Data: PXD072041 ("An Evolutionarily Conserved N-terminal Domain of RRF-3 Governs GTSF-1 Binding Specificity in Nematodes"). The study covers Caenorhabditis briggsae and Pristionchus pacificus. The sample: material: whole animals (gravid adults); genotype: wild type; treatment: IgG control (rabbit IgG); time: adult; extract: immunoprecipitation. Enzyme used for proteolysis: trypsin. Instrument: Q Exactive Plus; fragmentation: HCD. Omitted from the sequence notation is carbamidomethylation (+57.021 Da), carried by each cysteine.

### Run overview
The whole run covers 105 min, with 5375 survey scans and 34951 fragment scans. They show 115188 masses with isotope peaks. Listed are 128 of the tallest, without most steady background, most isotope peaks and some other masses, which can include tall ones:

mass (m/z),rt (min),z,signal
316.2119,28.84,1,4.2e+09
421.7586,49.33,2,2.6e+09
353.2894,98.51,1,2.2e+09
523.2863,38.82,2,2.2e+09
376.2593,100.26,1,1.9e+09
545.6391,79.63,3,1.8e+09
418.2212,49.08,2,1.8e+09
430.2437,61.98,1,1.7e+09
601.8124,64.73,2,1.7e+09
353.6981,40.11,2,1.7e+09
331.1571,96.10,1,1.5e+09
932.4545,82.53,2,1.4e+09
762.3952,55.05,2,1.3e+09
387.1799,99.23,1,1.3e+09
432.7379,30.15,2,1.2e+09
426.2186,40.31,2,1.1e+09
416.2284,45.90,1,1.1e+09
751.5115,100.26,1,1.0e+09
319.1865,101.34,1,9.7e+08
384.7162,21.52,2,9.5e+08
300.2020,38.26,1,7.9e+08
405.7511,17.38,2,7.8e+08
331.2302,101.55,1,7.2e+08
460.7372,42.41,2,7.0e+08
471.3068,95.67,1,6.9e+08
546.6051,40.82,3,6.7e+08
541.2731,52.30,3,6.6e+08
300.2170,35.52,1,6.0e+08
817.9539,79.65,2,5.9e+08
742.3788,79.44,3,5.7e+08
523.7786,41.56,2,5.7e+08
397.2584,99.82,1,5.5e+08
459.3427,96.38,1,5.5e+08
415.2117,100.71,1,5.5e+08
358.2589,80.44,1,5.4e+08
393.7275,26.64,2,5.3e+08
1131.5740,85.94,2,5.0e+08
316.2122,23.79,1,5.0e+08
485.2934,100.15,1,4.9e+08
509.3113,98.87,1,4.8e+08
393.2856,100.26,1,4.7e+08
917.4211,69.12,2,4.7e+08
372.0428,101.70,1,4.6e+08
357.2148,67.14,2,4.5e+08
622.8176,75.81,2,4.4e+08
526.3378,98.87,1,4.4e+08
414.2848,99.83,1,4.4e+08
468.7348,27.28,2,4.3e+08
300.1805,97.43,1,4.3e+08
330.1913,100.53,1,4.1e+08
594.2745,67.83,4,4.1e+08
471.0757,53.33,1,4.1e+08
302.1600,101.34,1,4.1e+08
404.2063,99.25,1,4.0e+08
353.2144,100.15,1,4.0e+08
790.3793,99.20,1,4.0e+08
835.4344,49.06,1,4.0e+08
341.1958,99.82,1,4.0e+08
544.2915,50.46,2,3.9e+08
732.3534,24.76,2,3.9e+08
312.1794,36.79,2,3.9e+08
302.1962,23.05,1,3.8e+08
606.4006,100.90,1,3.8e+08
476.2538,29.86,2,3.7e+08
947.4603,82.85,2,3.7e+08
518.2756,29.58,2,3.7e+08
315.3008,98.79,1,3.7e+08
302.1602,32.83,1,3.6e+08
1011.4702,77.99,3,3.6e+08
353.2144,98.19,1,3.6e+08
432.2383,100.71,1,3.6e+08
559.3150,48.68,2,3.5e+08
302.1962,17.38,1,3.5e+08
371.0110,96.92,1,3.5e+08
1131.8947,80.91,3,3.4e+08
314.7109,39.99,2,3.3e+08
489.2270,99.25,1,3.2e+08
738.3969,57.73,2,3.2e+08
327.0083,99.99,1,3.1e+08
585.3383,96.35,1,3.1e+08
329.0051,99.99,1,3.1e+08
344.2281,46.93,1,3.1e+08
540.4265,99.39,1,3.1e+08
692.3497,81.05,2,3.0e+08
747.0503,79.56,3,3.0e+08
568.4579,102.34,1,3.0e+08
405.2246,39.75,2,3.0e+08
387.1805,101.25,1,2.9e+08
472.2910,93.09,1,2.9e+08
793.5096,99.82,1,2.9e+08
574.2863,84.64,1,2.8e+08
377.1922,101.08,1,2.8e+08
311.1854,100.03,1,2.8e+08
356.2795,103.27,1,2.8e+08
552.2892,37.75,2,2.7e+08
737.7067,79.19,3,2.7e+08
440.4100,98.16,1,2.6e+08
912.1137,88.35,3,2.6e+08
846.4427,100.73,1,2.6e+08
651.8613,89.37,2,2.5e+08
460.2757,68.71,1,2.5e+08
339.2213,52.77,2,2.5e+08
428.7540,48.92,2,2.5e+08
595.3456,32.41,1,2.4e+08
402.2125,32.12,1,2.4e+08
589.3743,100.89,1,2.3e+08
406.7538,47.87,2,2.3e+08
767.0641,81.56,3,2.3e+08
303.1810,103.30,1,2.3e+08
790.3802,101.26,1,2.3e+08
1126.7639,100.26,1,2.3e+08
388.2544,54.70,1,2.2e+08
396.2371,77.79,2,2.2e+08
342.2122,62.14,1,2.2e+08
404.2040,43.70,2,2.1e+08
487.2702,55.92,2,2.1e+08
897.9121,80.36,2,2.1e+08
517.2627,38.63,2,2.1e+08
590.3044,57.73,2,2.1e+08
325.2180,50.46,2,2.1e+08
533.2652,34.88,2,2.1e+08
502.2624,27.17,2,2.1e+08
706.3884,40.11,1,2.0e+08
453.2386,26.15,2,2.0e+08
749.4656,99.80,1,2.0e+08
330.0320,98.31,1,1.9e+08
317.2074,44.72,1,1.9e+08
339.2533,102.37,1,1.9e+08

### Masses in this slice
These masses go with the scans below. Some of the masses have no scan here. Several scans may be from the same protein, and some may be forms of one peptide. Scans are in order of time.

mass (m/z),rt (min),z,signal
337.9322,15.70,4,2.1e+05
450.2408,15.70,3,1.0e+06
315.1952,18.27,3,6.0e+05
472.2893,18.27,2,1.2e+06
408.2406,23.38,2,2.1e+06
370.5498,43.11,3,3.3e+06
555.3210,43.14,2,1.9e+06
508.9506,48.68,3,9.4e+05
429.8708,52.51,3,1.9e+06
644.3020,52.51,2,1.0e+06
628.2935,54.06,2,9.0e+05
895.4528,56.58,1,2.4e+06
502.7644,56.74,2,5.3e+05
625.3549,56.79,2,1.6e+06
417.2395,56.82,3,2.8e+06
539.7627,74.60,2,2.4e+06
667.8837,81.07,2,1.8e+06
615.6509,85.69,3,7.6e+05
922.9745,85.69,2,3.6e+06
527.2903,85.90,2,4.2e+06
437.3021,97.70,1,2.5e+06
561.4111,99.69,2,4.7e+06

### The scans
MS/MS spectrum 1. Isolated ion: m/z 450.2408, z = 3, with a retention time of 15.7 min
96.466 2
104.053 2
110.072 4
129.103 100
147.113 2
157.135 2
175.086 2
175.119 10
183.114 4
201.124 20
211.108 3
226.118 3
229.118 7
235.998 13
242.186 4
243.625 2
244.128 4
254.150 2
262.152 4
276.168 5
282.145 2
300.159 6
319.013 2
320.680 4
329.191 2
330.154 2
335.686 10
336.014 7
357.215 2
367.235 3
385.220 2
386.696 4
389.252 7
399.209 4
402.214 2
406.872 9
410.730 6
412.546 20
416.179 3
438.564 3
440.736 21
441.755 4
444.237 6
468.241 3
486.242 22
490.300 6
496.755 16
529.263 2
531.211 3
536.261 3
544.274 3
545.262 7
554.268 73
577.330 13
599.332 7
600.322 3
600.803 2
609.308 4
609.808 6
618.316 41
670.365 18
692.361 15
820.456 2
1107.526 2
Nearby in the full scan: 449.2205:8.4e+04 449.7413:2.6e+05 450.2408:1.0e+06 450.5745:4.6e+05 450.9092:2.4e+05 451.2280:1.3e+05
Peptide call: IKDGDKDSTITR
Match confidence: secure
Peak assignments:
  175.119 y1
  276.168 y2
  389.252 y3
  490.300 y4
  577.330 y5
  692.361 y6
  820.456 y7
  410.730 y7++
  468.241 y8++
  496.755 y9++
  1107.526 y10
  554.268 y10++
  618.316 y11++
  412.546 y11+++
  242.186 b2
  357.215 b3
  529.263 b5
  386.696 b7++
  402.214 y7-NH3++
  545.262 y10-H2O++
  609.308 y11-H2O++
  609.808 y11-NH3++
  444.237 precursor-H2O+++
  244.128 internal KD
  416.179 internal KDGD

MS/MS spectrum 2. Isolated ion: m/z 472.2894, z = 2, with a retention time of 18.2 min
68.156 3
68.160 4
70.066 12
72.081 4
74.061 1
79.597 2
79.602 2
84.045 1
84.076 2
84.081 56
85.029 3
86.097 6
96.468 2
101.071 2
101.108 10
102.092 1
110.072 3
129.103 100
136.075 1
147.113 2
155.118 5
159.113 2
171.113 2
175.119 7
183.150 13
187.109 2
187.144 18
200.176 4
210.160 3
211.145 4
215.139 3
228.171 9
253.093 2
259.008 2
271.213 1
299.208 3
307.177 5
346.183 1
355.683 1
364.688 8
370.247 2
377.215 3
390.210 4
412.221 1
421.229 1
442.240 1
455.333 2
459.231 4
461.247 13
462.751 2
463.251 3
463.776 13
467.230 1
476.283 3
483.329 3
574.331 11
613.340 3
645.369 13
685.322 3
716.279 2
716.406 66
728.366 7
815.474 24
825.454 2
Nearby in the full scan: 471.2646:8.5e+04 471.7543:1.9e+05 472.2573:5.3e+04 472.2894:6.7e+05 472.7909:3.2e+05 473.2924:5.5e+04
Peptide call: KVAALASQR
Match confidence: secure
Peak assignments:
  175.119 y1
  390.210 y3
  461.247 y4
  574.331 y5
  645.369 y6
  716.406 y7
  815.474 y8
  228.171 b2
  299.208 b3
  370.247 b4
  483.329 b5
  210.160 b2-H2O
  211.145 b2-NH3
  101.108 a1
  200.176 a2
  271.213 a3
  455.333 a5
  463.776 precursor-NH3++
  72.081 immonium V
  84.045 immonium Q-NH3
  84.081 immonium K-NH3
  86.097 immonium L/I
  101.071 immonium Q
Apparently also in the isolation window: TIDHVTTR/2 at m/z 471.75, with b2 215.139, y3 377.215, y4 476.283, y5 613.340, y6 728.366

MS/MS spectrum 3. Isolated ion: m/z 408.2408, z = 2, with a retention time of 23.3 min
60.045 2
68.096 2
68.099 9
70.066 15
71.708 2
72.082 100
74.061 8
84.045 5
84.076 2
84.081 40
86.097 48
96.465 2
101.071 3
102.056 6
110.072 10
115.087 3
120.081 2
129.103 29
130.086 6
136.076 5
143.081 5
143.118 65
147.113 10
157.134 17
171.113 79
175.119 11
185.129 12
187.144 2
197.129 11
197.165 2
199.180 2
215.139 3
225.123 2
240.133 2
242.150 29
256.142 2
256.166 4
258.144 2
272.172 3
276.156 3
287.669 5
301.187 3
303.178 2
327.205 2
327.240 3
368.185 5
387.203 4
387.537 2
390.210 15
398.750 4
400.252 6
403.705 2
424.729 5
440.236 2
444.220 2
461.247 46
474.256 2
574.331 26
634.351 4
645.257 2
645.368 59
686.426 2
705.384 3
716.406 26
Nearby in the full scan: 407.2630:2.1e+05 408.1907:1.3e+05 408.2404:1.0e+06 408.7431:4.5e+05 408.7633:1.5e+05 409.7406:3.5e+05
Relative to scan 2, the neutral mass is about 128.10 Da lighter. Recurring here: scan 2's y1, y3, y4, y5, y6 and y7. Shifted by that mass: scan 2's b3 to 171.113 (b2 here), b4 to 242.150 (b3 here).
Peptide call: VAALASQR
Match confidence: secure
Peak assignments:
  175.119 y1
  303.178 y2
  390.210 y3
  461.247 y4
  574.331 y5
  287.669 y5++
  645.368 y6
  716.406 y7
  171.113 b2
  242.150 b3
  444.220 y4-NH3
  143.118 a2
  115.087 internal AA-CO
  143.081 internal AA
  157.134 internal AL-CO
  185.129 internal AL
  256.166 internal AAL
  327.205 internal AALA
  60.045 immonium S
  72.082 immonium V
  84.045 immonium Q-NH3
  86.097 immonium L/I
  101.071 immonium Q

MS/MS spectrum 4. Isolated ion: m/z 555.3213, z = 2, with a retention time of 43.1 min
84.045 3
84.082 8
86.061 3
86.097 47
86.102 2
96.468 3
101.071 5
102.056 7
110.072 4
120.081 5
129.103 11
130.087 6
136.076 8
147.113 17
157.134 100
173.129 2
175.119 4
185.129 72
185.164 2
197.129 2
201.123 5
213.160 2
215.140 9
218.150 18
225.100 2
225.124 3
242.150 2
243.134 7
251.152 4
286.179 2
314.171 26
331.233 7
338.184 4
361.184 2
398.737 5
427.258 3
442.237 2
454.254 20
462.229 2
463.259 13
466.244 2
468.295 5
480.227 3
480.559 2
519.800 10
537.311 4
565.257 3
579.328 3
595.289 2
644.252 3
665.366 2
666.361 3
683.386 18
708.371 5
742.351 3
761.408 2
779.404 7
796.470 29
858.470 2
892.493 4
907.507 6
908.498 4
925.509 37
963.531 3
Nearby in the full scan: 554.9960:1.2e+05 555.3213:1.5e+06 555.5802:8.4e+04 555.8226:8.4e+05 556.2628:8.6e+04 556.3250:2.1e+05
Peptide call: ALELQSHIAK
Match confidence: secure
Peak assignments:
  147.113 y1
  218.150 y2
  331.233 y3
  468.295 y4
  683.386 y6
  796.470 y7
  398.737 y7++
  925.509 y8
  463.259 y8++
  519.800 y9++
  185.129 b2
  314.171 b3
  427.258 b4
  779.404 b7
  892.493 b8
  963.531 b9
  129.103 y1-H2O
  130.087 y1-NH3
  201.123 y2-NH3
  665.366 y6-H2O
  666.361 y6-NH3
  907.507 y8-H2O
  908.498 y8-NH3
  454.254 y8-H2O++
  537.311 b5-H2O
  157.134 a2
  286.179 a3
  215.140 internal LE-CO
  225.100 internal SH
  225.124 internal LE-H2O
  242.150 internal LQ
  243.134 internal LE
  251.152 internal HI
  338.184 internal SHI
  466.244 internal LQSH
  84.045 immonium E-H2O
  84.082 immonium K-NH3
  86.097 immonium L/I
  101.071 immonium Q
  102.056 immonium E
  110.072 immonium H

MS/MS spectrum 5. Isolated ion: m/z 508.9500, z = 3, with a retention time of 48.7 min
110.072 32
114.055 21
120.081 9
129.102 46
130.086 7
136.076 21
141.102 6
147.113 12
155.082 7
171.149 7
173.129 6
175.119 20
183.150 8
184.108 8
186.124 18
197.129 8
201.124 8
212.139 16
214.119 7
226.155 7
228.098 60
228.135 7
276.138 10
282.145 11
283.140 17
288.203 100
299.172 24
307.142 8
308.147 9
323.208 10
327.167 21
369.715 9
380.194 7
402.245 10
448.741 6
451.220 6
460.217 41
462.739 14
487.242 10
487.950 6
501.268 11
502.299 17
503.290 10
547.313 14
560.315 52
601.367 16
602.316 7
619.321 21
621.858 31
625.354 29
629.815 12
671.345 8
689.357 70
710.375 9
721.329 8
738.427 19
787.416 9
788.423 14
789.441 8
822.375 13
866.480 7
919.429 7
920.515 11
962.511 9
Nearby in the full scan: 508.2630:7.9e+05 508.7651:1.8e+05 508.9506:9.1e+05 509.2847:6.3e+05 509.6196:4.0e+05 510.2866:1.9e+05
Peptide call: M[Oxidation]KGVGAVQHVVDLR
Match confidence: secure
Peak assignments:
  175.119 y1
  288.203 y2
  502.299 y4
  601.367 y5
  738.427 y6
  369.715 y6++
  866.480 y7
  547.313 y10++
  625.354 y12++
  276.138 b2
  787.416 b8
  462.739 b9++
  619.321 b12++
  212.139 b2-CH4SO
  214.119 internal GVG
  228.135 internal VGA
  299.172 internal AVQ
  110.072 immonium H

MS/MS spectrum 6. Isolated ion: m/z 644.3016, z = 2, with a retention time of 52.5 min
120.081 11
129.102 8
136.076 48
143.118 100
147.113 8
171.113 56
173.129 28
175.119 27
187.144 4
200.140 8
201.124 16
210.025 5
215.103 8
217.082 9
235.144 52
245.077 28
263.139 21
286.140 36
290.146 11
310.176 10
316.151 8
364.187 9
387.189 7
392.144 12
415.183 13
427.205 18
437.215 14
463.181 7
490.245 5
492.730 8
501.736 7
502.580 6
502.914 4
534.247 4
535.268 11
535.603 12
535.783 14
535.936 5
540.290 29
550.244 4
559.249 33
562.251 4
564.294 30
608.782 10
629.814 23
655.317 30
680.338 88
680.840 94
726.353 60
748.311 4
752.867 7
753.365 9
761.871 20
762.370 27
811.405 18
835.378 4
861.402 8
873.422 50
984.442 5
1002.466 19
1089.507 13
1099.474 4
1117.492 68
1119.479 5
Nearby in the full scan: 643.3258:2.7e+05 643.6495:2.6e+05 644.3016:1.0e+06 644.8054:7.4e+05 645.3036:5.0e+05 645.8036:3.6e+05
Peptide call: AVDEFADLHDR
Match confidence: secure
Peak assignments:
  175.119 y1
  290.146 y2
  427.205 y3
  540.290 y4
  655.317 y5
  726.353 y6
  873.422 y7
  437.215 y7++
  1002.466 y8
  501.736 y8++
  1117.492 y9
  559.249 y9++
  608.782 y10++
  171.113 b2
  286.140 b3
  415.183 b4
  562.251 b5
  748.311 b7
  861.402 b8
  492.730 y8-H2O++
  1099.474 y9-H2O
  550.244 y9-H2O++
  143.118 a2
  387.189 a4
  215.103 internal VD
  217.082 internal DE-CO
  245.077 internal DE
  392.144 internal DEF
  463.181 internal DEFA
  120.081 immonium F

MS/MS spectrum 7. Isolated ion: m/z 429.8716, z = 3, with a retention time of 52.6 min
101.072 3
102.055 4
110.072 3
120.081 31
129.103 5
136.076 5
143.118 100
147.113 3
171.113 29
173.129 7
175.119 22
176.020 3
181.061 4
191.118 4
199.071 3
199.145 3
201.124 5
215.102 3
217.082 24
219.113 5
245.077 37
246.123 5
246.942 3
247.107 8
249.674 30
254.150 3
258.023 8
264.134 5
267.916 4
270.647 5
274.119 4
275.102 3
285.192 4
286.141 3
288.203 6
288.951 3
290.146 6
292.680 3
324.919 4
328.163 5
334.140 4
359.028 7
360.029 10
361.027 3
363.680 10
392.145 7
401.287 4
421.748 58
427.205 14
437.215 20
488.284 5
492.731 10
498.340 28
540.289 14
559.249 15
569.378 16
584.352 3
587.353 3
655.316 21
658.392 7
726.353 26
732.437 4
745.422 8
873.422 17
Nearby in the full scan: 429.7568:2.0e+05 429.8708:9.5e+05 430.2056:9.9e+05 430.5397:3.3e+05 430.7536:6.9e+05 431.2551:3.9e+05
Same neutral mass as scan 6, in a different charge state and at about the same time. Shared peaks include that scan's y2, y3, y4, y5, y6, y7, y7++ and y9++.
Peptide call: AVDEFADLHDR
Match confidence: secure
Peak assignments:
  175.119 y1
  290.146 y2
  427.205 y3
  540.289 y4
  270.647 y4++
  655.316 y5
  328.163 y5++
  726.353 y6
  363.680 y6++
  873.422 y7
  437.215 y7++
  559.249 y9++
  171.113 b2
  286.141 b3
  492.731 y8-H2O++
  143.118 a2
  191.118 internal FA-CO
  215.102 internal VD
  217.082 internal DE-CO
  219.113 internal FA
  245.077 internal DE
  334.140 internal FAD
  392.145 internal DEF
  102.055 immonium E
  110.072 immonium H
  120.081 immonium F

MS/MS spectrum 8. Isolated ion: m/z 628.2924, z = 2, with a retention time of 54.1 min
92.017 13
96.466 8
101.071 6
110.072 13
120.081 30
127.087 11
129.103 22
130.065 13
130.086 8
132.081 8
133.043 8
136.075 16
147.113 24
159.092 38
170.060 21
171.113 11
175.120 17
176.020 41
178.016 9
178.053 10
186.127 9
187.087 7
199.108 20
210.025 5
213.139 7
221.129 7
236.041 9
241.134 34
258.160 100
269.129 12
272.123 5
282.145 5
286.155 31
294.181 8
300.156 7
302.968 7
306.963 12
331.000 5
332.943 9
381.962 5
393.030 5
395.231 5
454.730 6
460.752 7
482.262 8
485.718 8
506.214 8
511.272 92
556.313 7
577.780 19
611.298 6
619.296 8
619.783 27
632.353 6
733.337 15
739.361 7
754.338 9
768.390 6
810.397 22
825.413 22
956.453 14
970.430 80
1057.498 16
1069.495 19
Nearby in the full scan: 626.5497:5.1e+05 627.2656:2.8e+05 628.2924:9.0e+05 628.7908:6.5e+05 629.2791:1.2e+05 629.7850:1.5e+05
Peptide call: WVCAQESTFK
Match confidence: secure
Peak assignments:
  147.113 y1
  294.181 y2
  395.231 y3
  482.262 y4
  611.298 y5
  739.361 y6
  810.397 y7
  970.430 y8
  485.718 y8++
  1069.495 y9
  286.155 b2
  129.103 y1-H2O
  130.086 y1-NH3
  258.160 a2
  619.783 precursor-NH3++
  101.071 immonium Q
  120.081 immonium F
  133.043 immonium C(cam)
  159.092 immonium W

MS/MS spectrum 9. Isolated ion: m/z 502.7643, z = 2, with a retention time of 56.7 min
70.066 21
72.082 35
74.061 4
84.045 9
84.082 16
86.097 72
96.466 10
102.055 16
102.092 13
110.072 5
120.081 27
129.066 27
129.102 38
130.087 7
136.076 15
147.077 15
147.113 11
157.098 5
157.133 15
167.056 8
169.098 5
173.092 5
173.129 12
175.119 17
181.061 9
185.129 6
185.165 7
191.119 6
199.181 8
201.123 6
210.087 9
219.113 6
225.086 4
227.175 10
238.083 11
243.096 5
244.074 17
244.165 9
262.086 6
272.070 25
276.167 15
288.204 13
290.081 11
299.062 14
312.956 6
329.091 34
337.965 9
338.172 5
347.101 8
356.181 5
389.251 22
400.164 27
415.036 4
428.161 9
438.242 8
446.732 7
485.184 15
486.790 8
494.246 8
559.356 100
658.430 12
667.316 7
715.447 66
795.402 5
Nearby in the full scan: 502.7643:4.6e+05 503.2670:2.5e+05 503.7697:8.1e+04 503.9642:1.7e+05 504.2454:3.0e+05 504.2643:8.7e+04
Peptide call: ECGVGLLTR
Match confidence: secure
Peak assignments:
  175.119 y1
  276.167 y2
  389.251 y3
  559.356 y5
  658.430 y6
  715.447 y7
  438.242 y8++
  290.081 b2
  347.101 b3
  272.070 b2-H2O
  329.091 b3-H2O
  428.161 b4-H2O
  485.184 b5-H2O
  102.055 a1
  262.086 a2
  494.246 precursor-NH3++
  129.102 internal GV-CO
  157.098 internal GV
  199.181 internal LL-CO
  227.175 internal LL
  72.082 immonium V
  74.061 immonium T
  84.045 immonium E-H2O
  86.097 immonium L/I

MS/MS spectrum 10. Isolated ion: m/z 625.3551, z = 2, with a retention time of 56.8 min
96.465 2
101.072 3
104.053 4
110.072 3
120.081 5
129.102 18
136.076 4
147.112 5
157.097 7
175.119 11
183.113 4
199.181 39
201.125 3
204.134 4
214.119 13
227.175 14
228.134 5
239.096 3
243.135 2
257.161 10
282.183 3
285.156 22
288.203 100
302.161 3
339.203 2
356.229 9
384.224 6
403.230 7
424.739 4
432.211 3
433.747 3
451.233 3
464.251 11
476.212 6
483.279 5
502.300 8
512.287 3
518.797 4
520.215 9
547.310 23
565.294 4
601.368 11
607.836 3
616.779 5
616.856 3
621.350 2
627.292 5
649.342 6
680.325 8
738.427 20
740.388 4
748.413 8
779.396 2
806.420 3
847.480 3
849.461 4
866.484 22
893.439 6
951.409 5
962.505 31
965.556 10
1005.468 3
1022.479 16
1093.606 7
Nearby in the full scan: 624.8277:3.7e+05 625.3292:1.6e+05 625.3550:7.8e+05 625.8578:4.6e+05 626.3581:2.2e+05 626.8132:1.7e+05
Compared with scan 5, this peptide measures about 275.13 Da lighter. Recurring here: that scan's y1, y2, y4, y5, y6, y7 and y10++. Moved by the same mass: that scan's b8 to 512.287 (b6 here).
Peptide call: GVGAVQHVVDLR
Match confidence: secure
Peak assignments:
  175.119 y1
  288.203 y2
  403.230 y3
  502.300 y4
  601.368 y5
  738.427 y6
  866.484 y7
  433.747 y7++
  965.556 y8
  483.279 y8++
  518.797 y9++
  1093.606 y10
  547.310 y10++
  157.097 b2
  214.119 b3
  285.156 b4
  384.224 b5
  512.287 b6
  649.342 b7
  748.413 b8
  847.480 b9
  962.505 b10
  849.461 y7-NH3
  424.739 y7-H2O++
  129.102 a2
  257.161 a4
  356.229 a5
  621.350 a7
  228.134 internal VQ
  451.233 internal HVVD
  101.072 immonium Q
  110.072 immonium H
Apparently also in the isolation window: LIENVDTPYGK/2 at m/z 624.83, with y1 147.112, y2 204.134, b2 227.175, y4 464.251, y6 680.325, y7 779.396, y8 893.439, y9 1022.479

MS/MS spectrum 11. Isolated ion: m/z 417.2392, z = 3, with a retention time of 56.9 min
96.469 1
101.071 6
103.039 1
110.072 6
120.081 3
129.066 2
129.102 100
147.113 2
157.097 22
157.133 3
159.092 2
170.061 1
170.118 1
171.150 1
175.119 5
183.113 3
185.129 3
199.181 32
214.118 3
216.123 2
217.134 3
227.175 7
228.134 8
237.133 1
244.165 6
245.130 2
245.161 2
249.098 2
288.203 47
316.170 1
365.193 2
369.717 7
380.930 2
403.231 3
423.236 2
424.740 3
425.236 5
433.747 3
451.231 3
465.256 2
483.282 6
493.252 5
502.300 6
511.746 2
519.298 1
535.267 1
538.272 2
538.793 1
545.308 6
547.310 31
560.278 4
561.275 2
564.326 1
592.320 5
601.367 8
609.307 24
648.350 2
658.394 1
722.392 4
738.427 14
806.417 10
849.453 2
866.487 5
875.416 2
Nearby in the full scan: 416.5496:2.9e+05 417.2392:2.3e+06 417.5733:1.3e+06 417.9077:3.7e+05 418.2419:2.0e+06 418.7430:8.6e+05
Same neutral mass as scan 10, in a different charge state and at about the same time. Shared peaks include scan 10's y3, y4, y5, y6, y7, y7++, y8++ and y10++.
Peptide call: GVGAVQHVVDLR
Match confidence: secure
Peak assignments:
  175.119 y1
  288.203 y2
  403.231 y3
  502.300 y4
  601.367 y5
  738.427 y6
  369.717 y6++
  866.487 y7
  433.747 y7++
  483.282 y8++
  547.310 y10++
  157.097 b2
  214.118 b3
  849.453 y7-NH3
  424.740 y7-H2O++
  425.236 y7-NH3++
  538.793 y10-NH3++
  316.170 b7-H2O++
  129.102 a2
  129.066 internal GA
  228.134 internal VQ
  237.133 internal HV
  365.193 internal VQH
  451.231 internal HVVD
  101.071 immonium Q
  110.072 immonium H

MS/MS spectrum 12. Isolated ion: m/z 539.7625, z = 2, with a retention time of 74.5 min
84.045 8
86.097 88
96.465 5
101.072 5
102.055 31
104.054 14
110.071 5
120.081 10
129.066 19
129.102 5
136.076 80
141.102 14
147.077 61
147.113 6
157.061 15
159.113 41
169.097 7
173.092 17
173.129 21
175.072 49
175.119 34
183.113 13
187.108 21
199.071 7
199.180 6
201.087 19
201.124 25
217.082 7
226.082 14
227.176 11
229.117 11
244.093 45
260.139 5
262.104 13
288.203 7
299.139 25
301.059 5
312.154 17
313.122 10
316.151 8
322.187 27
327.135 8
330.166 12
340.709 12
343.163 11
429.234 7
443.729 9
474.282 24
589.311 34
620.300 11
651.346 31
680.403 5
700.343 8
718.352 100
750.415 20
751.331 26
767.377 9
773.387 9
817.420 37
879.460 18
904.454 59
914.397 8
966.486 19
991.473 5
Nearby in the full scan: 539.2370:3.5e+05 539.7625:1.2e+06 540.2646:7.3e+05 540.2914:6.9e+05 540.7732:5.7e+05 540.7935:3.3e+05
Peptide call: SSSVEDWLR
Match confidence: secure
Peak assignments:
  175.119 y1
  288.203 y2
  474.282 y3
  589.311 y4
  718.352 y5
  817.420 y6
  904.454 y7
  175.072 b2
  262.104 b3
  700.343 y5-H2O
  443.729 y7-H2O++
  157.061 b2-H2O
  244.093 b3-H2O
  343.163 b4-H2O
  147.077 a2
  159.113 internal SV-CO
  169.097 internal SV-H2O
  187.108 internal SV
  229.117 internal VE
  316.151 internal SVE
  84.045 immonium E-H2O
  86.097 immonium L/I
  102.055 immonium E
Apparently also in the isolation window: LSEVLTDFR/2 at m/z 540.29, with b2 201.124, y2 322.187, b3 330.166, b4 429.234, y5 651.346, y6 750.415, y7 879.460, y8 966.486

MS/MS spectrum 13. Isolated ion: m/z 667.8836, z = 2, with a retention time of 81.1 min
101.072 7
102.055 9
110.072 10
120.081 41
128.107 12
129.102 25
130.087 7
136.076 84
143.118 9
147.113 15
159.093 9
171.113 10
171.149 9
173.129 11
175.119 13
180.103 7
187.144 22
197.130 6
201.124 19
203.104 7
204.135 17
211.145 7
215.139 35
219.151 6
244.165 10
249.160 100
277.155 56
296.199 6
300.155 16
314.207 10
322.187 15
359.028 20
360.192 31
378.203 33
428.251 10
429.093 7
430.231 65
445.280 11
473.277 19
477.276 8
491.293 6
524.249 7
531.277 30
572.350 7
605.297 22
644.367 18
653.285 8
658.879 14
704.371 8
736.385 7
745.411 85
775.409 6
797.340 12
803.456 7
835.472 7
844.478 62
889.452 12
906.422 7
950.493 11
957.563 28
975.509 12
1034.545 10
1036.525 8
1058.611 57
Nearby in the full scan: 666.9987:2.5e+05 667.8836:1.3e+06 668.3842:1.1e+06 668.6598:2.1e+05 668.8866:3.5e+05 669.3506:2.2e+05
Peptide call: YLTLVTITPEGK
Match confidence: secure
Peak assignments:
  147.113 y1
  204.135 y2
  430.231 y4
  531.277 y5
  644.367 y6
  745.411 y7
  844.478 y8
  957.563 y9
  1058.611 y10
  277.155 b2
  378.203 b3
  491.293 b4
  129.102 y1-H2O
  130.087 y1-NH3
  360.192 b3-H2O
  473.277 b4-H2O
  572.350 b5-H2O
  249.160 a2
  658.879 precursor-H2O++
  173.129 internal VT-CO
  187.144 internal LT-CO
  197.130 internal LT-H2O
  201.124 internal VT
  215.139 internal LT
  296.199 internal TLV-H2O
  314.207 internal TLV
  102.055 immonium E
  136.076 immonium Y

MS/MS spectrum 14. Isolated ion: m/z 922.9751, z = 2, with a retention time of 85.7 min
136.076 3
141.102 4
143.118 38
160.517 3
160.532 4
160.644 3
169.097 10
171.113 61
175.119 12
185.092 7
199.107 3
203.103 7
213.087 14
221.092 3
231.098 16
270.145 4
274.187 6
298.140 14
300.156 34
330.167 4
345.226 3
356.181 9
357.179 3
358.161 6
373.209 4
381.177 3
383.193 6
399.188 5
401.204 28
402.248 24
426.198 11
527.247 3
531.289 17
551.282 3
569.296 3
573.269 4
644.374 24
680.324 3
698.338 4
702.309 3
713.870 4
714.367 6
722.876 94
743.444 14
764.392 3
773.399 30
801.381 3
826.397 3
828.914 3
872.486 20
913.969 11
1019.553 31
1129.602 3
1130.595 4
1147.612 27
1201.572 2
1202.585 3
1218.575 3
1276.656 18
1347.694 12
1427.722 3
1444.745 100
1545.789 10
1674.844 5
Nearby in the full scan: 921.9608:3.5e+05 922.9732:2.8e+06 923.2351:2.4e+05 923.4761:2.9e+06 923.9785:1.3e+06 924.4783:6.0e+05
Peptide call: AVETPAEQFEVLEGAVR
Match confidence: secure
Peak assignments:
  175.119 y1
  274.187 y2
  345.226 y3
  402.248 y4
  531.289 y5
  644.374 y6
  743.444 y7
  872.486 y8
  1019.553 y9
  1147.612 y10
  1276.656 y11
  1347.694 y12
  1444.745 y13
  722.876 y13++
  1545.789 y14
  773.399 y14++
  1674.844 y15
  171.113 b2
  300.156 b3
  401.204 b4
  569.296 b6
  698.338 b7
  826.397 b8
  1201.572 b11
  1129.602 y10-H2O
  1130.595 y10-NH3
  1427.722 y13-NH3
  713.870 y13-H2O++
  714.367 y13-NH3++
  764.392 y14-H2O++
  828.914 y15-H2O++
  383.193 b4-H2O
  551.282 b6-H2O
  680.324 b7-H2O
  143.118 a2
  373.209 a4
  913.969 precursor-H2O++
  141.102 internal PA-CO
  169.097 internal PA
  199.107 internal TP
  203.103 internal ET-CO
  213.087 internal ET-H2O
  231.098 internal ET
  270.145 internal TPA
  298.140 internal PAE
  330.167 internal VET
  357.179 internal EGAV
  399.188 internal ETPA
  426.198 internal PAEQ
  573.269 internal PAEQF
  702.309 internal PAEQFE
  1202.585 b11 M+1

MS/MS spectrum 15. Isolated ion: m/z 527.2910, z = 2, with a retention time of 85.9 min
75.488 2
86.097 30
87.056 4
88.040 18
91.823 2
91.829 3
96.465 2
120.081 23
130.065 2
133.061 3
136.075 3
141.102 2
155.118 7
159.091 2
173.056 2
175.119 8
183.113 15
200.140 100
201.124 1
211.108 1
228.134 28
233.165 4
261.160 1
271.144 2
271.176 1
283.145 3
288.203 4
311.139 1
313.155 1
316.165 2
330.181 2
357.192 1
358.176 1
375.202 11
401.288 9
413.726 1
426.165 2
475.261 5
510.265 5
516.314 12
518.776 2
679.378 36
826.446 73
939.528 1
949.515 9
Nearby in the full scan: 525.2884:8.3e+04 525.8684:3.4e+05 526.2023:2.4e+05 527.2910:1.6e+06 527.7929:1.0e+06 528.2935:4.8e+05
Peptide call: NLFYDIIR
Match confidence: secure
Peak assignments:
  175.119 y1
  288.203 y2
  401.288 y3
  516.314 y4
  679.378 y5
  826.446 y6
  413.726 y6++
  939.528 y7
  228.134 b2
  375.202 b3
  271.176 y2-NH3
  211.108 b2-NH3
  357.192 b3-H2O
  358.176 b3-NH3
  87.056 a1
  200.140 a2
  518.776 precursor-NH3++
  233.165 internal LF-CO
  261.160 internal LF
  283.145 internal FY-CO
  311.139 internal FY
  426.165 internal FYD
  86.097 immonium L/I
  88.040 immonium D
  120.081 immonium F
  136.075 immonium Y

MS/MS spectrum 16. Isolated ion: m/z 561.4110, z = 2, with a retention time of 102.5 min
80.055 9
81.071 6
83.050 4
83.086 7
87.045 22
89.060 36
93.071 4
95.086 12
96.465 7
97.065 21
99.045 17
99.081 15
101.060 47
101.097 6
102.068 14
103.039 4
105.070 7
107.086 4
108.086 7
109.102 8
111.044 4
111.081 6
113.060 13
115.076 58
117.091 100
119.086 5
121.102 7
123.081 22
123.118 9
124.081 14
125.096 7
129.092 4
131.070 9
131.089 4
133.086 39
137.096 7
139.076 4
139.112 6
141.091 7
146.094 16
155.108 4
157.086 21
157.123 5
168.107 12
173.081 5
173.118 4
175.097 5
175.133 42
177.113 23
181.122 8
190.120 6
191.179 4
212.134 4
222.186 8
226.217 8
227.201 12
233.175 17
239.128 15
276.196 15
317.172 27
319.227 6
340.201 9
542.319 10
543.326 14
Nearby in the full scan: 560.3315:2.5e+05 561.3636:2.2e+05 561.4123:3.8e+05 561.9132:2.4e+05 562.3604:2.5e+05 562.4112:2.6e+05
Peptide call: no reliable match

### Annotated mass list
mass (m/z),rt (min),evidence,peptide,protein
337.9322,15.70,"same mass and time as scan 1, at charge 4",IKDGDKDSTITR,Lbp-6 (A0A454Y582)
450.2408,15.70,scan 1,IKDGDKDSTITR,Lbp-6 (A0A454Y582)
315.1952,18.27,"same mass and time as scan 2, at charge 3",KVAALASQR,Acetyl-CoA carboxylase (A0A2A6CU41)
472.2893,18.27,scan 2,KVAALASQR,Acetyl-CoA carboxylase (A0A2A6CU41)
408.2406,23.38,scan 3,VAALASQR,Acetyl-CoA carboxylase (A0A2A6CU41)
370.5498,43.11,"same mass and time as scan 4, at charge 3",ALELQSHIAK,Acetyl-CoA carboxylase (A0A2A6CU41)
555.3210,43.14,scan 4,ALELQSHIAK,Acetyl-CoA carboxylase (A0A2A6CU41)
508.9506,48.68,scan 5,M[Oxidation]KGVGAVQHVVDLR,Acetyl-CoA carboxylase (A0A2A6CU41)
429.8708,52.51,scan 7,AVDEFADLHDR,Acetyl-CoA carboxylase (A0A2A6CU41)
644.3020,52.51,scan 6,AVDEFADLHDR,Acetyl-CoA carboxylase (A0A2A6CU41)
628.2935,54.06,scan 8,WVCAQESTFK,Lbp-6 (A0A454Y582)
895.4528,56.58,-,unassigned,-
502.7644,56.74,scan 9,ECGVGLLTR,Lbp-6 (A0A454Y582)
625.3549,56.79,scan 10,GVGAVQHVVDLR,Acetyl-CoA carboxylase (A0A2A6CU41)
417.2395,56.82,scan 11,GVGAVQHVVDLR,Acetyl-CoA carboxylase (A0A2A6CU41)
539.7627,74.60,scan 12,SSSVEDWLR,Acetyl-CoA carboxylase (A0A2A6CU41)
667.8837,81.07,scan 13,YLTLVTITPEGK,Lbp-6 (A0A454Y582)
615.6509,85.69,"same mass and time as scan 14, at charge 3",AVETPAEQFEVLEGAVR,Acetyl-CoA carboxylase (A0A2A6CU41)
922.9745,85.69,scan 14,AVETPAEQFEVLEGAVR,Acetyl-CoA carboxylase (A0A2A6CU41)
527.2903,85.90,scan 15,NLFYDIIR,Acetyl-CoA carboxylase (A0A2A6CU41)
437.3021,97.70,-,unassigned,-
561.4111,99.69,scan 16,unassigned,-

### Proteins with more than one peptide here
- Scans 1, 8, 9 and 13: 4 peptides of Lbp-6 (WBGene00099201, A0A454Y582, Pristionchus pacificus). These scans cover residues 24-32, 51-60, 82-93 and 101-112 of its 139 residues.
- Scans 2, 3, 4, 5, 6, 7, 10, 11, 12, 14 and 15: 9 peptides of Acetyl-CoA carboxylase (WBGene00095227, A0A2A6CU41, Pristionchus pacificus). These scans cover residues 2043-2052, 2064-2074, 2078-2091, 2095-2102, 2140-2165 and 2190-2198 of its 2202 residues.